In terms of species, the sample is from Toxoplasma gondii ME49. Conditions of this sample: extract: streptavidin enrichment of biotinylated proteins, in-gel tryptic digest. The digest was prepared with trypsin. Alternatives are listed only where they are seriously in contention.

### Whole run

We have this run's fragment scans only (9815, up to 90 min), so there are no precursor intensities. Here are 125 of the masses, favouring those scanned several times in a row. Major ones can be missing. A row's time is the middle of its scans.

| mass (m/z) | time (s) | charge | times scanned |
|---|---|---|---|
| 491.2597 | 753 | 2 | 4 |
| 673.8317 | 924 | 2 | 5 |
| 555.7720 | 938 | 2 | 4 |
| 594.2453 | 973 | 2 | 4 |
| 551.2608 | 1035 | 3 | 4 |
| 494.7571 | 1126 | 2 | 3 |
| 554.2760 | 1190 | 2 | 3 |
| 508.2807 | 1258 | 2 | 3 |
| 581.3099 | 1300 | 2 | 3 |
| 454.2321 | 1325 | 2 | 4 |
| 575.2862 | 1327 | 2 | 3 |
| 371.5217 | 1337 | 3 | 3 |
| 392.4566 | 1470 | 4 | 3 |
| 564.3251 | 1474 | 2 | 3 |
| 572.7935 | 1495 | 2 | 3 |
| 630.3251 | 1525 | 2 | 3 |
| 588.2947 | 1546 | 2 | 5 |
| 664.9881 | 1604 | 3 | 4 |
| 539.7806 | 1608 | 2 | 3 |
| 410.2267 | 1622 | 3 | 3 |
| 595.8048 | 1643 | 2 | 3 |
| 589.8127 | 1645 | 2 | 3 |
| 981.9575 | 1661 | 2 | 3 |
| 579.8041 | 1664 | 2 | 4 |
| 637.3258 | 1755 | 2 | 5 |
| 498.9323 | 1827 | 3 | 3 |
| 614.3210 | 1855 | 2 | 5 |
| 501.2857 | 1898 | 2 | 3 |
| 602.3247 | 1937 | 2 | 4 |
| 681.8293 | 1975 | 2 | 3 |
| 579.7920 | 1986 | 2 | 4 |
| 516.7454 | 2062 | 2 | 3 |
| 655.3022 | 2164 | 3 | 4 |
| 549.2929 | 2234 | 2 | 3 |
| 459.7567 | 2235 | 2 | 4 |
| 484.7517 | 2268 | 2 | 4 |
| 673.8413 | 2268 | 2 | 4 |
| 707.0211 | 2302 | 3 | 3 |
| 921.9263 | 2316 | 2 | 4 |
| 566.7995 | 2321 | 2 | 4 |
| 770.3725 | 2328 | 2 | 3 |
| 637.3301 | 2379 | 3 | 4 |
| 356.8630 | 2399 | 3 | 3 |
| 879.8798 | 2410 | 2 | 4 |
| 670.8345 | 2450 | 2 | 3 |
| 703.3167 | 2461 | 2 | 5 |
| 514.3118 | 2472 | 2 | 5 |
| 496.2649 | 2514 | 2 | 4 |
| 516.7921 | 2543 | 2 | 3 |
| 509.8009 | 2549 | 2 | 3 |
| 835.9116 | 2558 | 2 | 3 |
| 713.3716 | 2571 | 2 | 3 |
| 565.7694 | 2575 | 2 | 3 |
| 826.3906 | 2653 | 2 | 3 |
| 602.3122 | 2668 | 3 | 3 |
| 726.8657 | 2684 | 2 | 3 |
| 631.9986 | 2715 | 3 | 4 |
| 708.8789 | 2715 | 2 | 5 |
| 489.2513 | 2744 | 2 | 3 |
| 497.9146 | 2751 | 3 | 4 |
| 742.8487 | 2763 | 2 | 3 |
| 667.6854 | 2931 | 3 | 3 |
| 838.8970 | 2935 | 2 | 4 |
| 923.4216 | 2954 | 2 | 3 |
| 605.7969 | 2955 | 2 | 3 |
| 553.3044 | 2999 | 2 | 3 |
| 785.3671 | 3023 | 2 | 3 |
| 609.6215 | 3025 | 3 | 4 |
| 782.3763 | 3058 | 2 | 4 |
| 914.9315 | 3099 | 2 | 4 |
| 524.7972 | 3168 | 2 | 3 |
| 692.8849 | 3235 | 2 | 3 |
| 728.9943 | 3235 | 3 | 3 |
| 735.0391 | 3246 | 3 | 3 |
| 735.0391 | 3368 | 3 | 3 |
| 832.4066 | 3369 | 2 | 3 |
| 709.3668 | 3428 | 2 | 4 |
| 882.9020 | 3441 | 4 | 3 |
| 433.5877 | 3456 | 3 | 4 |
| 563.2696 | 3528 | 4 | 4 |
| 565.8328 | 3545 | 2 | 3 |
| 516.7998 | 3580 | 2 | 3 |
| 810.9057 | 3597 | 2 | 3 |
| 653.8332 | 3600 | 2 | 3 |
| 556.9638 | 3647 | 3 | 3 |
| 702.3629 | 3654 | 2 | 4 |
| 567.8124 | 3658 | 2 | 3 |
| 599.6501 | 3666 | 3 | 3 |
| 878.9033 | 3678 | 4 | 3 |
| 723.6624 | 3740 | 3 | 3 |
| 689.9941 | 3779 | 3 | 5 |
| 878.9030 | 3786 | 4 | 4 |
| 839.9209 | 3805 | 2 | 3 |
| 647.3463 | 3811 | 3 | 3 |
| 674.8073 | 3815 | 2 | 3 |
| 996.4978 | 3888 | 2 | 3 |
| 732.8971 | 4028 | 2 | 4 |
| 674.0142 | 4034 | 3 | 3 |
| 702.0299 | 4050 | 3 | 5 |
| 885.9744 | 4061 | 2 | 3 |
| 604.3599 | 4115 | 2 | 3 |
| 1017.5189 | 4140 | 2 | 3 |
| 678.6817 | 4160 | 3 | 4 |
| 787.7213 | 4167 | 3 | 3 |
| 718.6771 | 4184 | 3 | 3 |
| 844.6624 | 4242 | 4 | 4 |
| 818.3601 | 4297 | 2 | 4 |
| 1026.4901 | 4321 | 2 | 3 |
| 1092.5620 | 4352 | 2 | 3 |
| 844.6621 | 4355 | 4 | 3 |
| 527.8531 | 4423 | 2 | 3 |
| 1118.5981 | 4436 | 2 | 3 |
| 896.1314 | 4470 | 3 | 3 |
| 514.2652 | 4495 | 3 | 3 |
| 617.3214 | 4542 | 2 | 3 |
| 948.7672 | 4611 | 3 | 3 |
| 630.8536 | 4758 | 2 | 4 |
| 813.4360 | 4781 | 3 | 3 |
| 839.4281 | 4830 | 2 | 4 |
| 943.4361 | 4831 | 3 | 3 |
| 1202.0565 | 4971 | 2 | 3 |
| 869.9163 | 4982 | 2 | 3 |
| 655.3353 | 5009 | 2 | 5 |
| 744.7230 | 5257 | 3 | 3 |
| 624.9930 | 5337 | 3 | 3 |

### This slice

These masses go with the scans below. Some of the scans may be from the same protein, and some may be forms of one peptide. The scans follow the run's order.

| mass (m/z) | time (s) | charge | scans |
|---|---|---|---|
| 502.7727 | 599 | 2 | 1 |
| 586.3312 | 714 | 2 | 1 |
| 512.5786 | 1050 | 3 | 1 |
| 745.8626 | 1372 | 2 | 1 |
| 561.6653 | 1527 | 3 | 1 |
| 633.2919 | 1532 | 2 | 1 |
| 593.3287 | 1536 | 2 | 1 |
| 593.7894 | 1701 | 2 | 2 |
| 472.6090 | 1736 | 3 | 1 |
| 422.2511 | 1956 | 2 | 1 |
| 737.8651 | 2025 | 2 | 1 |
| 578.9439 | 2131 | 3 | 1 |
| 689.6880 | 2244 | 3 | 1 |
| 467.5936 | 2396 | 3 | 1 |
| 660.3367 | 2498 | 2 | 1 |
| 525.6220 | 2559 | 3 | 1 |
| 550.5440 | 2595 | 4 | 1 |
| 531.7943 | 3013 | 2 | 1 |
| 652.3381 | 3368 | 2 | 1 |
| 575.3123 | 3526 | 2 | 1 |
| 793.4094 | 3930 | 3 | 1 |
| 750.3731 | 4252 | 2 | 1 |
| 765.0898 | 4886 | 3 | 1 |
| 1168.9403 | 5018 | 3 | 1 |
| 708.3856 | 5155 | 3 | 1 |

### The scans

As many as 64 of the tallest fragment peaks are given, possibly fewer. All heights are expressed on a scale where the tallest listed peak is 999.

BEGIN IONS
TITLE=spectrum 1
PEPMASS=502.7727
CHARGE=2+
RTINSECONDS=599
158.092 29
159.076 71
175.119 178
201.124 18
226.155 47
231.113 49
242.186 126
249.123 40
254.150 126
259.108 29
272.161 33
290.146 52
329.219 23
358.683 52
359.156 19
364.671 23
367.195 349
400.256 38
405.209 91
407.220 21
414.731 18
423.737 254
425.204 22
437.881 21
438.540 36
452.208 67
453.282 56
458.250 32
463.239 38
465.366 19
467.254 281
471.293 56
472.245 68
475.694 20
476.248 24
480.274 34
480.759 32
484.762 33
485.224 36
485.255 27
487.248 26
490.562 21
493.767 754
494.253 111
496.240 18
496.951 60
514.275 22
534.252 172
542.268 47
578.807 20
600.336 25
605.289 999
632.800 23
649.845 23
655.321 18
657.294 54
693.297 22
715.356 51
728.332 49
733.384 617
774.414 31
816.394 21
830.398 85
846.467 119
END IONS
Candidate peptides:
- ASLKAETER [high]
Source protein: Uncharacterized protein (TGME49_230340, S8GB40)
Labelled peaks: y_1-NH3 = 158.092, b_2 = 159.076, y_1 = 175.119, internal SL = 201.124, internal LK = 242.186, b_3-H2O = 254.150, b_3 = 272.161, internal SLK = 329.219, y_6-NH3++ = 358.683, y_6++ = 367.195, b_4 = 400.256, y_3 = 405.209, y_7-H2O++ = 414.731, y_7++ = 423.737, b_5-H2O = 453.282, y_8-H2O++ = 458.250, y_8++ = 467.254, b_5 = 471.293, prec-H2O++ = 493.767, y_4 = 534.252, b_6 = 600.336, y_5 = 605.289, y_6 = 733.384, y_7 = 846.467

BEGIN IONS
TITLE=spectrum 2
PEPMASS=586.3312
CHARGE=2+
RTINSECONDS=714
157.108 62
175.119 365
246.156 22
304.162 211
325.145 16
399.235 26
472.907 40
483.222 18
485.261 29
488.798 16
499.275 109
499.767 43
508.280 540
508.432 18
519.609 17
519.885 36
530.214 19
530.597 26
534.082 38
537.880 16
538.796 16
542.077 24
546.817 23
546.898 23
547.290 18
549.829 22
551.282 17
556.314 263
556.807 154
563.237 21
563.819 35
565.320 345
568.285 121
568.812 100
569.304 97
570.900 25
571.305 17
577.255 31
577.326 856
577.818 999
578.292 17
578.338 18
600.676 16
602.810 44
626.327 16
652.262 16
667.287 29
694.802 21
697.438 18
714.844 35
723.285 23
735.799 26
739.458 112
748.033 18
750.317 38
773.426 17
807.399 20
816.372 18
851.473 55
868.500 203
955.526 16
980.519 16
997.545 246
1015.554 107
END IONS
Candidate peptides:
- RLEALREER [fairly high]
Source protein: Uncharacterized protein (TGME49_230340, S8GB40)
Labelled peaks: y_1-H2O = 157.108, y_1 = 175.119, y_2 = 304.162, b_3 = 399.235, b_8++ = 499.275, y_8-NH3++ = 499.767, y_8++ = 508.280, prec-H2O++ = 577.326, prec-NH3++ = 577.818, b_6 = 739.458, y_6 = 773.426, b_7-NH3 = 851.473, b_7 = 868.500, b_8-NH3 = 980.519, b_8 = 997.545, y_8 = 1015.554

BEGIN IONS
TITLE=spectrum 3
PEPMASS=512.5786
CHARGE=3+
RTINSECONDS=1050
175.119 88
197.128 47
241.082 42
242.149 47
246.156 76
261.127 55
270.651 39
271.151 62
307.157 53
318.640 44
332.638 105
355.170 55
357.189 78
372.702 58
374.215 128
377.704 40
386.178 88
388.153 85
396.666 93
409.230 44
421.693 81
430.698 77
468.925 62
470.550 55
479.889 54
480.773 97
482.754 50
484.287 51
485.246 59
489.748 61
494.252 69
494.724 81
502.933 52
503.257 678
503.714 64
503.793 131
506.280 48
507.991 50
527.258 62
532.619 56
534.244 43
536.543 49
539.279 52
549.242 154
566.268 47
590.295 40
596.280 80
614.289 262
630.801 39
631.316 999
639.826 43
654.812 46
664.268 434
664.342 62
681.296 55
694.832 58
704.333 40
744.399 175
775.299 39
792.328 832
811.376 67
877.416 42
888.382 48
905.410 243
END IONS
Candidate peptides:
- NRDYDQLQEQAR [high]
Source protein: Uncharacterized protein (TGME49_230340, S8GB40)
Labelled peaks: y_1 = 175.119, internal QL = 242.149, y_2 = 246.156, b_2 = 271.151, y_5-H2O++ = 307.157, b_5++ = 332.638, y_3-NH3 = 357.189, y_6++ = 372.702, y_3 = 374.215, b_3 = 386.178, b_6-NH3++ = 388.153, b_6++ = 396.666, y_4-H2O = 485.246, y_4 = 503.257, b_4 = 549.242, y_5-NH3 = 614.289, y_5 = 631.316, b_5 = 664.268, y_6 = 744.399, b_6-NH3 = 775.299, b_6 = 792.328, a_7 = 877.416, b_7-NH3 = 888.382, b_7 = 905.410

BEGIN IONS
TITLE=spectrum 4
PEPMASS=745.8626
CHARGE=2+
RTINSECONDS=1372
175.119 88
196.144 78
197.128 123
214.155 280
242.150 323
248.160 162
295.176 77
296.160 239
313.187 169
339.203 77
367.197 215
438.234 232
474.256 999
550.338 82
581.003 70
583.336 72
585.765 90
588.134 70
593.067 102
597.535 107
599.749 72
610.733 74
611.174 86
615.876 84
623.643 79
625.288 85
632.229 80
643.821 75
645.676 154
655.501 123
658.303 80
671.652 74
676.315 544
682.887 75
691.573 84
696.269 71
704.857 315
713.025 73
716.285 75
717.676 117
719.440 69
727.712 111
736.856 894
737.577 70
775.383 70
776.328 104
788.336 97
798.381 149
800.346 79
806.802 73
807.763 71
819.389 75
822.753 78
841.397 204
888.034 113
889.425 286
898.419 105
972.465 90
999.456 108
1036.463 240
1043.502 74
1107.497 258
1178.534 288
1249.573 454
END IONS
Candidate peptides:
- QLAAAM(+15.99)NVSDPETK [high]
Source protein: Uncharacterized protein (TGME49_230340, S8GB40)
Labelled peaks: a_2 = 214.155, b_2 = 242.150, y_2 = 248.160, b_3-H2O = 295.176, b_3-NH3 = 296.160, b_3 = 313.187, b_4-NH3 = 367.197, b_5-NH3 = 438.234, y_4 = 474.256, y_12++ = 625.288, y_6-H2O = 658.303, y_6 = 676.315, prec-H2O++ = 736.856, y_7 = 775.383, b_8-NH3 = 798.381, y_8 = 889.425, y_9-CH4SO = 972.465, b_10-H2O = 999.456, y_9 = 1036.463, y_10-CH4SO = 1043.502, y_10 = 1107.497, y_11 = 1178.534, y_12 = 1249.573

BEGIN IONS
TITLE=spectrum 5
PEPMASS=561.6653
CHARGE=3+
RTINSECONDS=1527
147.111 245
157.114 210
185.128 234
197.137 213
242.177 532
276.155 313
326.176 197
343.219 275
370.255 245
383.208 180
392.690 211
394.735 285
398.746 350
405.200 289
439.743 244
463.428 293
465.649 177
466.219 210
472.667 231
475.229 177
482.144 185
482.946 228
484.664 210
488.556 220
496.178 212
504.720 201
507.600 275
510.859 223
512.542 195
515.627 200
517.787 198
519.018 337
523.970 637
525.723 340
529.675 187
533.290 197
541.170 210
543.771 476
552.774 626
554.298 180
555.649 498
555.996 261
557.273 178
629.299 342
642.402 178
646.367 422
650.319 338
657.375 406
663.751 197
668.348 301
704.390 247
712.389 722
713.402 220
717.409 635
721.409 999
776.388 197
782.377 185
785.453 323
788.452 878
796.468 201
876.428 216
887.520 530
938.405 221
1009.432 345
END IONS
Candidate peptides:
- IKQLNAQVAALKEEK [high]
Source protein: Uncharacterized protein (TGME49_230340, S8GB40)
Labelled peaks: y_1 = 147.111, y_2 = 276.155, y_7++ = 394.735, y_3 = 405.200, y_14+++ = 523.970, y_4 = 533.290, prec-NH3+++ = 555.996, y_5 = 646.367, y_12++ = 657.375, y_13-H2O++ = 712.389, y_6 = 717.409, y_13++ = 721.409, y_14++ = 785.453, y_7 = 788.452, b_7 = 796.468, y_8 = 887.520

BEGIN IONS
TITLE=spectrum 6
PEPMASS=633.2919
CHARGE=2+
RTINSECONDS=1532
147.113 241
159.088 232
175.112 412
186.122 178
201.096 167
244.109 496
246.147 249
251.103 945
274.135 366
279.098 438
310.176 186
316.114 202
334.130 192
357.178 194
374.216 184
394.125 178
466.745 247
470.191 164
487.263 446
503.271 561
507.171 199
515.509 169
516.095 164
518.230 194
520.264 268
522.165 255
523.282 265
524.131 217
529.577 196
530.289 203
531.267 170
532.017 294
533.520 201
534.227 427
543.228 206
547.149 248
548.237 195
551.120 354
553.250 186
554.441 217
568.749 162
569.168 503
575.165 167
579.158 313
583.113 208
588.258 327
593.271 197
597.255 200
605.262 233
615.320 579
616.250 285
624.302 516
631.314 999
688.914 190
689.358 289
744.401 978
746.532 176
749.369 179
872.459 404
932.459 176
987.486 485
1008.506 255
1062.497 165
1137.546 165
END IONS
Compared with scan 3, this peptide measures about 270.14 Da lighter. Recurring here: that scan's y_3, y_5 and y_6. Moved by the same mass: that scan's b_4 to 279.098 (b_2 here), b_5 to 394.125 (b_3 here).
Candidate peptides:
- DYDQLQEQAR [high]
Source protein: Uncharacterized protein (TGME49_230340, S8GB40)
Labelled peaks: a_2 = 251.103, b_2 = 279.098, internal DQL = 357.178, y_3 = 374.216, b_3 = 394.125, y_5 = 631.314, y_6 = 744.401, y_7 = 872.459, y_8 = 987.486

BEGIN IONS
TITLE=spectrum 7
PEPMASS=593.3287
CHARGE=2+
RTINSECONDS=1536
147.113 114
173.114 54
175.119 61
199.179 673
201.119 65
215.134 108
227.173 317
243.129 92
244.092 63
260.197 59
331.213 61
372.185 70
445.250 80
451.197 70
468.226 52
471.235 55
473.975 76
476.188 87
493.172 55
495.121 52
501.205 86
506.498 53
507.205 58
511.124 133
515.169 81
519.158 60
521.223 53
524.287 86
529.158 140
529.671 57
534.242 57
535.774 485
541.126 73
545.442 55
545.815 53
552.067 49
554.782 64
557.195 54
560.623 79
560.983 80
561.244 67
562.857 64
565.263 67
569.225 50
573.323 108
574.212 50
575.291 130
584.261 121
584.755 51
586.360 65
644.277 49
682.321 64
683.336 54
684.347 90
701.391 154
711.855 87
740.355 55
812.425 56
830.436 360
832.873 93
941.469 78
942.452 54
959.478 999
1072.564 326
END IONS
Candidate peptides:
- ILEEQQNALK [high]
Source protein: Uncharacterized protein (TGME49_230340, S8GB40)
Labelled peaks: y_1 = 147.113, a_2 = 199.179, b_2 = 227.173, y_2 = 260.197, y_8-H2O++ = 471.235, y_6 = 701.391, y_7-H2O = 812.425, y_7 = 830.436, y_8-H2O = 941.469, y_8-NH3 = 942.452, y_8 = 959.478, y_9 = 1072.564

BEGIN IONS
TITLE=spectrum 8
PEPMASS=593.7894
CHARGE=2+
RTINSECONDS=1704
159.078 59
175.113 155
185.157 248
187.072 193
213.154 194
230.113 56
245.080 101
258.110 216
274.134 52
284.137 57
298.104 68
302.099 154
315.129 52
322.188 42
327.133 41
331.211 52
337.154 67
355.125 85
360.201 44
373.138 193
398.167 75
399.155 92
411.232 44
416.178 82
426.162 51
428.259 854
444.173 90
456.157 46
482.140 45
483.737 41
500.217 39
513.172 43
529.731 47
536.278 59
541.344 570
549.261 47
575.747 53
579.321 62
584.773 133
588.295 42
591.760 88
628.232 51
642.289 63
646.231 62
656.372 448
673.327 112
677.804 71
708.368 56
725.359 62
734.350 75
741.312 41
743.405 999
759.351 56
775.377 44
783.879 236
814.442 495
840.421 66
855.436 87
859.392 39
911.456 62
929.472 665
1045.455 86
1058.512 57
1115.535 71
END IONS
Candidate peptides:
- AGEDASDLPGVR [high]
Source protein: Uncharacterized protein (TGME49_230340, S8GB40)
Labelled peaks: internal AS = 159.078, internal GE = 187.072, a_3 = 230.113, b_3 = 258.110, internal GED = 302.099, y_3 = 331.211, b_4-H2O = 355.125, b_4 = 373.138, y_4-NH3 = 411.232, a_5 = 416.178, b_5-H2O = 426.162, y_4 = 428.259, b_5 = 444.173, y_5 = 541.344, y_11-H2O++ = 549.261, b_7 = 646.231, y_6 = 656.372, b_8-H2O = 741.312, y_7 = 743.405, y_8 = 814.442, y_9-H2O = 911.456, y_9 = 929.472, y_10 = 1058.512, y_11 = 1115.535

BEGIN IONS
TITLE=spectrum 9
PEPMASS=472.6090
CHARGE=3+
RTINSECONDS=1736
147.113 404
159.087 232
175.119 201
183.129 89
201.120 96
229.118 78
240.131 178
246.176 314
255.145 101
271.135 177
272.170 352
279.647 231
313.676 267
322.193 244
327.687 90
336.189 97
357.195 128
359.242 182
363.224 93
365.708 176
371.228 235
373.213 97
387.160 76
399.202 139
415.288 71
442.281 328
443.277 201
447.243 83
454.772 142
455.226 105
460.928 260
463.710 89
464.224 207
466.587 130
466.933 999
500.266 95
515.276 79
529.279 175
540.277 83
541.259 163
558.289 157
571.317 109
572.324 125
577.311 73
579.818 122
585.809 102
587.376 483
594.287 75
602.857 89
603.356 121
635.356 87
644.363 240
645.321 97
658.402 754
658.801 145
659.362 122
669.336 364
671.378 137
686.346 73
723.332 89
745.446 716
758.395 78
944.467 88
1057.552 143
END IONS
Candidate peptides:
- KEKGDLSADLLVK [high]
Source protein: Uncharacterized protein (TGME49_230340, S8GB40)
Labelled peaks: y_1 = 147.113, internal DL = 229.118, b_2-H2O = 240.131, b_5-NH3++ = 271.135, b_5++ = 279.647, b_6++ = 336.189, b_9-NH3++ = 464.224, prec-NH3+++ = 466.933, b_10++ = 529.279, b_5-H2O = 540.277, b_5-NH3 = 541.259, b_5 = 558.289, b_11-NH3++ = 577.311, y_5 = 587.376, b_12++ = 635.356, y_12++ = 644.363, b_6 = 671.378, y_7 = 745.446, b_7 = 758.395, b_9 = 944.467, b_10 = 1057.552

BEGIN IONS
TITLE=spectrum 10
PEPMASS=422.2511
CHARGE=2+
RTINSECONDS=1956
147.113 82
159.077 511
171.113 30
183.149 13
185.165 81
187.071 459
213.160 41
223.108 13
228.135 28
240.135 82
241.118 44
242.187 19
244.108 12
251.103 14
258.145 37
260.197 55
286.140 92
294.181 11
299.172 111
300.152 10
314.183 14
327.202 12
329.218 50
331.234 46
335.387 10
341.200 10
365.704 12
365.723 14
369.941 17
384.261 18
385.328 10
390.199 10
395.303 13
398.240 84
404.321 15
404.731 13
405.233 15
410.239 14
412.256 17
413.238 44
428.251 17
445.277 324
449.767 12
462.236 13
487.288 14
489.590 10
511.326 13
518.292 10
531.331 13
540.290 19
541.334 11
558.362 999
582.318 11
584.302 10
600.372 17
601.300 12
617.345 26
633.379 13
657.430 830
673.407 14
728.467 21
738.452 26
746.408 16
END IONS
Candidate peptides:
- DAVINALK [high]
Source protein: Uncharacterized protein (TGME49_230340, S8GB40)
Labelled peaks: y_1 = 147.113, a_2 = 159.077, internal AV = 171.113, internal VI-CO = 185.165, b_2 = 187.071, internal VI = 213.160, internal IN = 228.135, y_2-H2O = 242.187, a_3 = 258.145, y_2 = 260.197, b_3 = 286.140, internal INA = 299.172, internal VIN = 327.202, y_6++ = 329.218, y_3 = 331.234, internal AVIN = 398.240, internal INAL = 412.256, y_4-NH3 = 428.251, y_4 = 445.277, y_5-NH3 = 541.334, y_5 = 558.362, b_6 = 584.302, y_6 = 657.430, y_7 = 728.467

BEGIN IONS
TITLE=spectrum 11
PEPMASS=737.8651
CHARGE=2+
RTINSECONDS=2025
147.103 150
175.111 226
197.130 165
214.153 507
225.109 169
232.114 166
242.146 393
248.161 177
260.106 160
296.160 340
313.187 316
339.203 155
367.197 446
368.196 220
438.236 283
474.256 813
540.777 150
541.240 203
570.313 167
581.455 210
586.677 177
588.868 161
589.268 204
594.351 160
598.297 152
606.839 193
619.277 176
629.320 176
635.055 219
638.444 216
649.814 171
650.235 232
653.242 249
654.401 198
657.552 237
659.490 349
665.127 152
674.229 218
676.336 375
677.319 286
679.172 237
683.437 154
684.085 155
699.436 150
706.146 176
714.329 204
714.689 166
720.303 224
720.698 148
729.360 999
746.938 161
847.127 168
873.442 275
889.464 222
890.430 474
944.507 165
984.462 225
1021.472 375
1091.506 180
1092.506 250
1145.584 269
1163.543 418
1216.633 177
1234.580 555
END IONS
Relative to scan 4, this peptide measures about 16.00 Da lighter. Recurring here: scan 4's b_2, b_3, y_2 and y_4. Moved by the same mass: scan 4's y_10 to 1091.506.
Candidate peptides:
- QLAAAMNVSDPETK [fairly high]
Source protein: Uncharacterized protein (TGME49_230340, S8GB40)
Labelled peaks: a_2 = 214.153, b_2 = 242.146, y_2 = 248.161, b_3-NH3 = 296.160, b_3 = 313.187, b_4-NH3 = 367.197, b_5-NH3 = 438.236, y_4 = 474.256, y_10 = 1091.506

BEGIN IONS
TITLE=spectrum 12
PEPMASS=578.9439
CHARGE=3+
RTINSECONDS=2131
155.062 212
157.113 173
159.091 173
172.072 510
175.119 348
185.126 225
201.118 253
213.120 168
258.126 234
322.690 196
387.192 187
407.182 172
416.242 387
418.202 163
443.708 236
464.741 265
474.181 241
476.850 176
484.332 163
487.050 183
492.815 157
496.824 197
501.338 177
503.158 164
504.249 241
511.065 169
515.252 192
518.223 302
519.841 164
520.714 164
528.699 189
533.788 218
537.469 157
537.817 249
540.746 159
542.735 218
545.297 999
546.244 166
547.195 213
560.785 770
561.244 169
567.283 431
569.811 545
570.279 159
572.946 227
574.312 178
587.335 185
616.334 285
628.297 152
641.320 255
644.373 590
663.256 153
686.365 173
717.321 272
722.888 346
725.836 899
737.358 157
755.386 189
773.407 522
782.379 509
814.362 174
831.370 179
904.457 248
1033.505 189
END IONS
Candidate peptides:
- GNLC(+57.02)EKEMEVEQLR [high]
Source protein: Uncharacterized protein (TGME49_230340, S8GB40)
Labelled peaks: b_2 = 172.072, y_1 = 175.119, y_5++ = 322.690, b_7-H2O++ = 407.182, prec-H2O+++ = 572.946, y_5 = 644.373, y_11-NH3++ = 717.321, y_11++ = 725.836, y_12++ = 782.379, b_7 = 831.370, y_7 = 904.457, y_8 = 1033.505

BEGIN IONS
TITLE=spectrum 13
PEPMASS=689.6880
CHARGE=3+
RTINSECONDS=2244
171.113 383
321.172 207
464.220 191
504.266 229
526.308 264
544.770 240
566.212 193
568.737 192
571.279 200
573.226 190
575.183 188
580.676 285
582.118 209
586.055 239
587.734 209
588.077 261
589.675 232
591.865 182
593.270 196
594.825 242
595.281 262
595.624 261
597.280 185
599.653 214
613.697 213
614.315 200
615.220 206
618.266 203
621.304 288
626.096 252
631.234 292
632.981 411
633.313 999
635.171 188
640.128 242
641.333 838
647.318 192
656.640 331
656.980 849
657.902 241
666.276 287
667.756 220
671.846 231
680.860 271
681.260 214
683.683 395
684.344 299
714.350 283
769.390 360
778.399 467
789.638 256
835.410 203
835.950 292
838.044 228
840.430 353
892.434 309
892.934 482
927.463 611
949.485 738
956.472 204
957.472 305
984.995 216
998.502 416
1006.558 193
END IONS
Candidate peptides:
- VALNDKDEALASAQHELSR [high]
Source protein: Uncharacterized protein (TGME49_230340, S8GB40)
Labelled peaks: b_2 = 171.113, y_5++ = 321.172, b_12++ = 614.315, y_17+++ = 632.981, y_5 = 641.333, prec-H2O+++ = 683.683, y_6 = 769.390, y_15++ = 835.410, y_7 = 840.430, y_16++ = 892.434, y_16++ iso1 = 892.934, y_8 = 927.463, b_9 = 956.472, y_9 = 998.502

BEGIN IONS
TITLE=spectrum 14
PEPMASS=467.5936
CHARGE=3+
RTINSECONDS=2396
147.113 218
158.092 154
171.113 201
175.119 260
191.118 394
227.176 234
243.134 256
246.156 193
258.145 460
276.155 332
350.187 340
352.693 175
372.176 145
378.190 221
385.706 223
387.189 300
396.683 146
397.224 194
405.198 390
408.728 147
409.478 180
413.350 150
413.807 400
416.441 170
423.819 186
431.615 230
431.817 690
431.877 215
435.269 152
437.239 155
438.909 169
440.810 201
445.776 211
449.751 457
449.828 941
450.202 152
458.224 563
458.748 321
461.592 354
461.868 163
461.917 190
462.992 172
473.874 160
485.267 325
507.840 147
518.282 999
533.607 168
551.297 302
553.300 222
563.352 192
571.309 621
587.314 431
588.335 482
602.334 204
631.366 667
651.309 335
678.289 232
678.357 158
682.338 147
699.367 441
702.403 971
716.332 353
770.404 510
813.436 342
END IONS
Candidate peptides:
- KEAELQALIEEK [high]
Source protein: Uncharacterized protein (TGME49_230340, S8GB40)
Labelled peaks: y_1 = 147.113, internal LI = 227.176, internal EL = 243.134, b_2 = 258.145, y_2 = 276.155, b_6++ = 350.187, internal IEE = 372.176, b_7++ = 385.706, y_3-H2O = 387.189, y_3 = 405.198, b_4 = 458.224, prec-H2O+++ = 461.592, prec-NH3+++ = 461.917, y_4 = 518.282, b_5-H2O = 553.300, b_5 = 571.309, y_5 = 631.366, b_6-NH3 = 682.338, b_6 = 699.367, y_6 = 702.403, b_7 = 770.404, y_7-NH3 = 813.436

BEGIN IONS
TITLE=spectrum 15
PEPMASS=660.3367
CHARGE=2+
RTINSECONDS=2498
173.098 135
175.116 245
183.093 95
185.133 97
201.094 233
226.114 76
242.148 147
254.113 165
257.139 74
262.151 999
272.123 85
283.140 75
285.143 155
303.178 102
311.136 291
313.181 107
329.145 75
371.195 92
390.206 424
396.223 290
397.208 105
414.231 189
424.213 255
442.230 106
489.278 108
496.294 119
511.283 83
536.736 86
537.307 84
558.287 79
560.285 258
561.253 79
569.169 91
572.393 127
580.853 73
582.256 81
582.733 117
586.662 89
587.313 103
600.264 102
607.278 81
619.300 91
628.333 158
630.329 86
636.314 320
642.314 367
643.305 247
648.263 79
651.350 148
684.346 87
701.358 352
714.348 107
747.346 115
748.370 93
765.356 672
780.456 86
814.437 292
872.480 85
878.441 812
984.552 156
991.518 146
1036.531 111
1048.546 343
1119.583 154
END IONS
Candidate peptides:
- EAAGLLEM(+15.99)VSQR [high]
Source protein: Uncharacterized protein (TGME49_230340, S8GB40)
Labelled peaks: y_1 = 175.116, internal AGL = 242.148, b_3-H2O = 254.113, b_3 = 272.123, y_2 = 303.178, b_4-H2O = 311.136, b_4 = 329.145, y_3 = 390.206, b_5 = 442.230, y_4 = 489.278, b_6-H2O = 537.307, prec-CH4SO++ = 628.333, y_5 = 636.314, y_6-CH4SO = 701.358, y_6-H2O = 747.346, y_6 = 765.356, y_7-CH4SO = 814.437, y_7 = 878.441, y_9-CH4SO = 984.552, y_8 = 991.518, y_9 = 1048.546, y_10 = 1119.583

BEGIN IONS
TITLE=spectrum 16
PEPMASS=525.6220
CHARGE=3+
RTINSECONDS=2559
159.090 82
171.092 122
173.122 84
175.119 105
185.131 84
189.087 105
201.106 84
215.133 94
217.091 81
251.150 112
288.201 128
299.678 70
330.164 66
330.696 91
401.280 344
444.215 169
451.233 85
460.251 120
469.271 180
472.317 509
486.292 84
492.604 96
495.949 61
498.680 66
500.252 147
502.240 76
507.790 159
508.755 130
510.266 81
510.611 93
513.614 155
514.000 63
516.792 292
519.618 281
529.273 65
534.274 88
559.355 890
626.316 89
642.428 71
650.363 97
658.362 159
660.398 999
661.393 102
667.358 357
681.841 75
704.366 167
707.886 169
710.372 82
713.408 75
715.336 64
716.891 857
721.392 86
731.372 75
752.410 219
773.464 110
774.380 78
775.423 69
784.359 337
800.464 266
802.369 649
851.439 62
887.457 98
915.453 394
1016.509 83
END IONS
Candidate peptides:
- AAVDRDSSLTSALLR [high]
Source protein: Uncharacterized protein (TGME49_230340, S8GB40)
Labelled peaks: y_1 = 175.119, internal TS = 189.087, y_2 = 288.201, b_10++ = 508.755, prec-H2O+++ = 519.618, y_5 = 559.355, y_6 = 660.398, y_12++ = 667.358, y_13-H2O++ = 707.886, b_7 = 715.336, y_13++ = 716.891, y_14++ = 752.410, b_8-H2O = 784.359, b_8 = 802.369, a_9 = 887.457, b_9 = 915.453, b_10 = 1016.509

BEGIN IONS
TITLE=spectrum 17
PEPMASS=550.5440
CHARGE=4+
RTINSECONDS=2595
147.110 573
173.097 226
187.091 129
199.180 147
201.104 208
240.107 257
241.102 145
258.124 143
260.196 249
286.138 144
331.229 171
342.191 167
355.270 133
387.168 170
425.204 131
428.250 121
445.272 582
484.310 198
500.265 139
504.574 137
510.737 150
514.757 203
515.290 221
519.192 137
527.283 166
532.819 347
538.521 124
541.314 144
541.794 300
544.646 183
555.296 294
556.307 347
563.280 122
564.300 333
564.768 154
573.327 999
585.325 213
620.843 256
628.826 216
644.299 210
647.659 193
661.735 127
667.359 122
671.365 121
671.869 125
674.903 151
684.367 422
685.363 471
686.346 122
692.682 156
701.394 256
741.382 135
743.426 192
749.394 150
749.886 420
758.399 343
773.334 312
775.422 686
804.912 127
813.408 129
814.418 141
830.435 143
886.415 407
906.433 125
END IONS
Relative to scan 7, the neutral mass is about 1013.50 Da heavier. The peaks in common include that scan's y_2, y_6 and y_7.
Candidate peptides:
- AEKGEEEIKILEEQQNALK [high]
Source protein: Uncharacterized protein (TGME49_230340, S8GB40)
Labelled peaks: b_5++ = 258.124, y_2 = 260.196, y_3 = 331.229, internal IKI = 355.270, b_7++ = 387.168, y_4-NH3 = 428.250, y_4 = 445.272, internal EIKI = 484.310, b_13+++ = 500.265, b_10-H2O++ = 555.296, y_5-NH3 = 556.307, b_10++ = 564.300, y_5 = 573.327, b_11++ = 620.843, y_6-NH3 = 684.367, b_12++ = 685.363, y_6 = 701.394, b_13++ = 749.886, b_7 = 773.334, b_14-H2O++ = 804.912, y_7-NH3 = 813.408, y_7 = 830.435, b_8 = 886.415

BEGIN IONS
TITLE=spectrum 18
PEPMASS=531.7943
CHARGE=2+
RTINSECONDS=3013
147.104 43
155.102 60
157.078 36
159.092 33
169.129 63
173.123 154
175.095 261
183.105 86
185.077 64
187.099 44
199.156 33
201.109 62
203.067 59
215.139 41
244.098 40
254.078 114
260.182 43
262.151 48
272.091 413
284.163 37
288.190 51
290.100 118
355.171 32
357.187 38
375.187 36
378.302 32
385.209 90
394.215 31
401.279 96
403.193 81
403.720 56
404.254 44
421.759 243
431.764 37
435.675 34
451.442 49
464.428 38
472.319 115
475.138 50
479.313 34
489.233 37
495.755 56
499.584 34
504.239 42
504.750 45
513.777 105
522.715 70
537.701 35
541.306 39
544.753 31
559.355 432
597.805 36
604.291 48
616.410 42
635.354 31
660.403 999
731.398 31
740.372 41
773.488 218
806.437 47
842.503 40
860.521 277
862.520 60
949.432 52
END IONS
Against scan 16, the neutral mass is about 512.27 Da lighter. Recurring here: scan 16's y_5 and y_6. Moved by the same mass: scan 16's b_7 to 203.067 (b_2 here), b_8 to 290.100 (b_3 here), b_10 to 504.239 (b_5 here).
Candidate peptides:
- DSSLTSALLR [high]
Source protein: Uncharacterized protein (TGME49_230340, S8GB40)
Labelled peaks: b_2 = 203.067, internal LT = 215.139, b_3-H2O = 272.091, b_3 = 290.100, y_8-H2O++ = 421.759, y_4 = 472.319, b_5 = 504.239, y_5 = 559.355, y_6 = 660.403, y_7 = 773.488, y_8-H2O = 842.503, y_8 = 860.521

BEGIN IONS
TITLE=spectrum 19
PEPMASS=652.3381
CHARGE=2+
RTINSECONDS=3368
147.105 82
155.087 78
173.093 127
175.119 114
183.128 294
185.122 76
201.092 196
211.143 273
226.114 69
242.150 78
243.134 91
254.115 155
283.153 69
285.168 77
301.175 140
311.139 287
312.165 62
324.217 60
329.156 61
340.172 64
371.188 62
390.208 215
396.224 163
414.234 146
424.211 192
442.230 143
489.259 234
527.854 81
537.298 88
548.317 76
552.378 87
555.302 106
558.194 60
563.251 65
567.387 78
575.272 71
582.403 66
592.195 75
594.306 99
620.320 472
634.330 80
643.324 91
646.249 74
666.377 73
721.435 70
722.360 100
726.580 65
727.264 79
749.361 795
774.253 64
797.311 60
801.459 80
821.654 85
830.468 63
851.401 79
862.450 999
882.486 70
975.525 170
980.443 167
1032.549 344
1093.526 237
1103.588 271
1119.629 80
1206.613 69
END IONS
Against scan 15, the neutral mass is about 16.00 Da lighter. Shared peaks include scan 15's b_5, y_1 and y_3. Moved by the same mass: that scan's y_5 to 620.320, y_6 to 749.361, y_7 to 862.450, y_8 to 975.525, y_9 to 1032.549.
Candidate peptides:
- EAAGLLEMVSQR [high]
Source protein: Uncharacterized protein (TGME49_230340, S8GB40)
Labelled peaks: a_2 = 173.093, y_1 = 175.119, internal AGL = 242.150, internal LE = 243.134, b_3-H2O = 254.115, y_2-H2O = 285.168, b_4-H2O = 311.139, y_3 = 390.208, a_5 = 414.234, b_5 = 442.230, b_6-H2O = 537.298, y_5 = 620.320, prec-H2O++ = 643.324, y_6 = 749.361, y_7 = 862.450, y_8 = 975.525, y_9 = 1032.549, y_10 = 1103.588

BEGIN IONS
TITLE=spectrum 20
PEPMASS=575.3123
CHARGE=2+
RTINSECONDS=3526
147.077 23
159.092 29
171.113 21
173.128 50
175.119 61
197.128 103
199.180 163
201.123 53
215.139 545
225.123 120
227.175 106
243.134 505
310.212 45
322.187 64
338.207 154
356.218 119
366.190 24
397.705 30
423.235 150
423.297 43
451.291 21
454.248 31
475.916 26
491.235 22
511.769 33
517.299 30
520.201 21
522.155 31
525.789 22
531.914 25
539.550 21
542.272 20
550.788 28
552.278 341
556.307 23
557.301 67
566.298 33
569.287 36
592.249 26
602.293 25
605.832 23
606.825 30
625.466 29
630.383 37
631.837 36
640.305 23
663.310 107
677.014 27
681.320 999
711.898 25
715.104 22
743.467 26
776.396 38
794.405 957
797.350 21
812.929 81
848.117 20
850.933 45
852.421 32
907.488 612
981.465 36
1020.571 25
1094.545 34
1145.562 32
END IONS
Candidate peptides:
- ELLLEETFR [high]
Source protein: Uncharacterized protein (TGME49_230340, S8GB40)
Labelled peaks: y_1 = 175.119, internal LL-CO = 199.180, a_2 = 215.139, b_2-H2O = 225.123, internal LL = 227.175, b_2 = 243.134, y_2 = 322.187, b_3-H2O = 338.207, b_3 = 356.218, y_6++ = 397.705, y_3 = 423.235, b_4-H2O = 451.291, y_7++ = 454.248, y_4 = 552.278, y_5-H2O = 663.310, y_5 = 681.320, y_6-H2O = 776.396, y_6 = 794.405, y_7 = 907.488, y_8 = 1020.571
Likely also present: VSDRPPAEELLGELAK [z=3] - y_5 = 517.299, y_6 = 630.383, y_7 = 743.467, b_8 = 852.421, b_9 = 981.465, b_10 = 1094.545

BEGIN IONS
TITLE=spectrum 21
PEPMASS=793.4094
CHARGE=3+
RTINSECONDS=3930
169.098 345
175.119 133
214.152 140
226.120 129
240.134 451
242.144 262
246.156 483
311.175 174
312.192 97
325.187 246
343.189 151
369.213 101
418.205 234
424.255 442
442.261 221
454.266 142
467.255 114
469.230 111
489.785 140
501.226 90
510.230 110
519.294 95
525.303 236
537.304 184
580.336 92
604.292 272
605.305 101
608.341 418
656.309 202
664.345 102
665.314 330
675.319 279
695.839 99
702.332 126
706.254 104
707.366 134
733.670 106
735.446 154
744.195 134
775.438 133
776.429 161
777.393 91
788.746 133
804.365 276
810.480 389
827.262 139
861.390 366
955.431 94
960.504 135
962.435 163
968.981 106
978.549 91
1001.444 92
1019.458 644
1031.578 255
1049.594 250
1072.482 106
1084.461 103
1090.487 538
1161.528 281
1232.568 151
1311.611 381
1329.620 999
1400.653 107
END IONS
Candidate peptides:
- QLTVPTLGPAAPAAAGTGEAWGDAR [high]
Source protein: Uncharacterized protein (TGME49_230340, S8GB40)
Labelled peaks: internal PA = 169.098, y_1 = 175.119, a_2 = 214.152, internal GPA = 226.120, internal PAA = 240.134, y_2 = 246.156, internal AAPA = 311.175, internal PTL = 312.192, b_3-H2O = 325.187, internal PTLG = 369.213, y_4 = 418.205, b_4-H2O = 424.255, b_4 = 442.261, y_10-H2O++ = 501.226, y_10++ = 510.230, internal PTLGPA = 537.304, y_5 = 604.292, y_14-H2O++ = 656.309, y_14++ = 665.314, y_6 = 675.319, b_7-H2O = 735.446, y_7 = 804.365, b_8 = 810.480, y_8 = 861.390, y_9 = 962.435, y_21++ = 968.981, b_10 = 978.549, y_10-H2O = 1001.444, y_10 = 1019.458, b_11-H2O = 1031.578, b_11 = 1049.594, y_11-H2O = 1072.482, y_11 = 1090.487, y_12 = 1161.528, y_13 = 1232.568, y_14-H2O = 1311.611, y_14 = 1329.620, y_15 = 1400.653

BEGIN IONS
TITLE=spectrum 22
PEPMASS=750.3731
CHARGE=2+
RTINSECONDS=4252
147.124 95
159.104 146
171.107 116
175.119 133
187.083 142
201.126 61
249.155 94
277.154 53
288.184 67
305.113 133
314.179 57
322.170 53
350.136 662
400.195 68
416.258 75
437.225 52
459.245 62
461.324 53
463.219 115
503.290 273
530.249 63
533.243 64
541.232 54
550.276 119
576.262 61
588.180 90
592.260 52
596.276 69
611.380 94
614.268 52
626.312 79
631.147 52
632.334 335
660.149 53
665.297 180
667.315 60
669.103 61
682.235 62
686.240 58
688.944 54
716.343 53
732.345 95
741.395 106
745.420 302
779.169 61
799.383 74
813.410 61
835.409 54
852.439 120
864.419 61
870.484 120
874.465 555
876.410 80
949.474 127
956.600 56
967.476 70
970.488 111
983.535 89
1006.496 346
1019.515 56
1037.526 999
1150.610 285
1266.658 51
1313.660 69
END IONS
Candidate peptides:
- DAYLYELESQLR [high]
Source protein: Uncharacterized protein (TGME49_230340, S8GB40)
Labelled peaks: y_1 = 175.119, internal YL = 277.154, b_3 = 350.136, y_3 = 416.258, b_4 = 463.219, y_4 = 503.290, y_5 = 632.334, y_6 = 745.420, y_7 = 874.465, y_8-H2O = 1019.515, y_8 = 1037.526, y_9 = 1150.610, y_10 = 1313.660

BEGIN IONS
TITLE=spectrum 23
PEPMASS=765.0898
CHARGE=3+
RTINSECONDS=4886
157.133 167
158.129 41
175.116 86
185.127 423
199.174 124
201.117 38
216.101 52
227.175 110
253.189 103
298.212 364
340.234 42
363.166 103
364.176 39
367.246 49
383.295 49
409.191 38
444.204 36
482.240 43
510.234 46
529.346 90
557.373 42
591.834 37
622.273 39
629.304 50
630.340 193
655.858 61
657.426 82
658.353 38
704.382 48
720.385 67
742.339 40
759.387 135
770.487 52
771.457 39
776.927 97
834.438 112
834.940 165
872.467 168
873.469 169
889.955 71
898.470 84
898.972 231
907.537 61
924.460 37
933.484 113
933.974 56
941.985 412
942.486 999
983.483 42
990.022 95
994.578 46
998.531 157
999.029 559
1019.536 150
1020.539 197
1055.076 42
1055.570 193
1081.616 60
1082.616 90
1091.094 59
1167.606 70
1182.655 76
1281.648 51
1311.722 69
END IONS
Candidate peptides:
- LALLSQDLEQTSSHLQQLLR [high]
Source protein: Uncharacterized protein (TGME49_230340, S8GB40)
Labelled peaks: a_2 = 157.133, y_1 = 175.116, b_2 = 185.127, b_3 = 298.212, y_4 = 529.346, y_10++ = 591.834, y_11++ = 655.858, y_12++ = 720.385, y_6 = 770.487, y_13++ = 776.927, y_14++ = 834.438, y_14++ iso1 = 834.940, y_15-NH3++ = 889.955, y_15++ = 898.470, y_7 = 907.537, y_16++ = 941.985, y_17-NH3++ = 990.022, y_8 = 994.578, y_17++ = 998.531, y_18++ = 1055.076, y_9 = 1081.616, y_10 = 1182.655

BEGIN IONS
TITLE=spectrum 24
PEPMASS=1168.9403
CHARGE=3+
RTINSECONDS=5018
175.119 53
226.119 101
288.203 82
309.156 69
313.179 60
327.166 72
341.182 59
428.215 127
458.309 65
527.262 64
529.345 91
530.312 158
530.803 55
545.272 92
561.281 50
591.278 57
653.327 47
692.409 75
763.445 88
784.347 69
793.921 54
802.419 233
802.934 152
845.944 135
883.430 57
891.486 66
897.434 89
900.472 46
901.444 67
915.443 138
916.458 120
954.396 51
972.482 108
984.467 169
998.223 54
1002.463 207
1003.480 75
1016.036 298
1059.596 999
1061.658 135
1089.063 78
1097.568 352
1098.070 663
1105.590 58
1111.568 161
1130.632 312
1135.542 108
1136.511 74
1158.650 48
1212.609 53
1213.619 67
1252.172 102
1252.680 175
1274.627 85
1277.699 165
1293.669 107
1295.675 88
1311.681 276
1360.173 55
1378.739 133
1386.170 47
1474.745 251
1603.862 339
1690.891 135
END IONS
Candidate peptides:
- VTPTADTTGASPLVYPSGVSPQTFAPAQAYAGILR [high]
Source protein: Uncharacterized protein (TGME49_230340, S8GB40)
Labelled peaks: y_1 = 175.119, internal PQ = 226.119, y_2 = 288.203, internal PQT-H2O = 309.156, internal PQT = 327.166, internal PSGV = 341.182, internal PSGVS = 428.215, y_4 = 458.309, y_5 = 529.345, internal PQTFA = 545.272, y_6 = 692.409, y_7 = 763.445, y_15-NH3++ = 793.921, y_16++ = 845.944, b_10-H2O = 897.434, b_10 = 915.443, b_11-H2O = 984.467, y_20++ = 1016.036, y_10 = 1059.596, y_21-NH3++ = 1089.063, y_21++ = 1097.568, y_21++ iso1 = 1098.070, y_11 = 1130.632, b_13 = 1212.609, b_13 iso1 = 1213.619, y_24++ = 1252.172, y_24++ iso1 = 1252.680, y_12 = 1277.699, b_14-H2O = 1293.669, y_25++ = 1295.675, b_14 = 1311.681, y_13 = 1378.739, b_15 = 1474.745, y_15 = 1603.862, y_16 = 1690.891

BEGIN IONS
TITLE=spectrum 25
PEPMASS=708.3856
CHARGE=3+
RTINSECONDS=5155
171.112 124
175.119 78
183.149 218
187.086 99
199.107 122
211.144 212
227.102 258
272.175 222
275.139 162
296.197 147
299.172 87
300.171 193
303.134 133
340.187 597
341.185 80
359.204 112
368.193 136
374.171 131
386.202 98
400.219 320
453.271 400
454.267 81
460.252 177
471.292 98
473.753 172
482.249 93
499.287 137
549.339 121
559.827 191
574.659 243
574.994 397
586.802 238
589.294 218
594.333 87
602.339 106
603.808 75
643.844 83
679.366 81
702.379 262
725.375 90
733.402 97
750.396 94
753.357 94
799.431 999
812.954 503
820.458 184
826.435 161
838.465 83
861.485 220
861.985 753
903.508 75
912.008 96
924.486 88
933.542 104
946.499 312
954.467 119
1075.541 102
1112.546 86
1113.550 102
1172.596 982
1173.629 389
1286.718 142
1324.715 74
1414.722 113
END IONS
Candidate peptides:
- LGQSIPLELPEFPLETPSR [high]
Source protein: Uncharacterized protein (TGME49_230340, S8GB40)
Labelled peaks: b_2 = 171.112, y_1 = 175.119, b_3 = 299.172, internal PLE = 340.187, y_3 = 359.204, b_4-H2O = 368.193, internal PEF = 374.171, b_4 = 386.202, y_7++ = 400.219, internal IPLE = 453.271, y_4 = 460.252, a_5 = 471.292, y_8++ = 473.753, b_5 = 499.287, y_10++ = 586.802, y_5 = 589.294, internal PLELPE = 679.366, y_6 = 702.379, y_7 = 799.431, b_8-H2O = 820.458, b_8 = 838.465, b_9-H2O = 933.542, y_8 = 946.499, y_9 = 1075.541, y_10 = 1172.596, b_12 = 1324.715, y_12 = 1414.722

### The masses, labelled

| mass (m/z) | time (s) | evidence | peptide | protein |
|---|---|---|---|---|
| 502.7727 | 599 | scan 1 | ASLKAETER | Uncharacterized protein (S8GB40) |
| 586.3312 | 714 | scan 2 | RLEALREER | Uncharacterized protein (S8GB40) |
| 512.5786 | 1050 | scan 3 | NRDYDQLQEQAR | Uncharacterized protein (S8GB40) |
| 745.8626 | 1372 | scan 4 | QLAAAM(+15.99)NVSDPETK | Uncharacterized protein (S8GB40) |
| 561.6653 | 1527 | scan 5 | IKQLNAQVAALKEEK | Uncharacterized protein (S8GB40) |
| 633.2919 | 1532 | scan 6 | DYDQLQEQAR | Uncharacterized protein (S8GB40) |
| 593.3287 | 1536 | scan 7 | ILEEQQNALK | Uncharacterized protein (S8GB40) |
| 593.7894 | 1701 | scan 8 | AGEDASDLPGVR | Uncharacterized protein (S8GB40) |
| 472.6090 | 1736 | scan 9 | KEKGDLSADLLVK | Uncharacterized protein (S8GB40) |
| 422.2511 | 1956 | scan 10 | DAVINALK | Uncharacterized protein (S8GB40) |
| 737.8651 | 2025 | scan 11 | QLAAAMNVSDPETK | Uncharacterized protein (S8GB40) |
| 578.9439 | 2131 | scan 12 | GNLC(+57.02)EKEMEVEQLR | Uncharacterized protein (S8GB40) |
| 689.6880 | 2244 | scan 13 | VALNDKDEALASAQHELSR | Uncharacterized protein (S8GB40) |
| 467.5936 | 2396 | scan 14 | KEAELQALIEEK | Uncharacterized protein (S8GB40) |
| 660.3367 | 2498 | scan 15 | EAAGLLEM(+15.99)VSQR | Uncharacterized protein (S8GB40) |
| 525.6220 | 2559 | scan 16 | AAVDRDSSLTSALLR | Uncharacterized protein (S8GB40) |
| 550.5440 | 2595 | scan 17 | AEKGEEEIKILEEQQNALK | Uncharacterized protein (S8GB40) |
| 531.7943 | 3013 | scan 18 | DSSLTSALLR | Uncharacterized protein (S8GB40) |
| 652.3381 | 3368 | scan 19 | EAAGLLEMVSQR | Uncharacterized protein (S8GB40) |
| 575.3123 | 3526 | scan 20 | ELLLEETFR | Uncharacterized protein (S8GB40) |
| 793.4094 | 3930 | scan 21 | QLTVPTLGPAAPAAAGTGEAWGDAR | Uncharacterized protein (S8GB40) |
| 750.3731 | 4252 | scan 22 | DAYLYELESQLR | Uncharacterized protein (S8GB40) |
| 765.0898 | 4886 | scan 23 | LALLSQDLEQTSSHLQQLLR | Uncharacterized protein (S8GB40) |
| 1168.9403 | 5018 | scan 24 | VTPTADTTGASPLVYPSGVSPQTFAPAQAYAGILR | Uncharacterized protein (S8GB40) |
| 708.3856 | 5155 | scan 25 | LGQSIPLELPEFPLETPSR | Uncharacterized protein (S8GB40) |

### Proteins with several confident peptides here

- Scans 1, 2, 3, 4, 5, 6, 7, 8, 9, 10, 11, 12, 13, 14, 15, 16, 17, 18, 19, 20, 21, 22, 23, 24 and 25: 23 peptides of Uncharacterized protein (TGME49_230340, S8GB40). These scans cover residues 144-162, 315-339, 346-372, 403-416, 424-456, 477-485, 498-511, 536-550, 554-562, 570-581, 596-635, 666-685, 691-702, 735-753 and 864-898 of its 949 residues.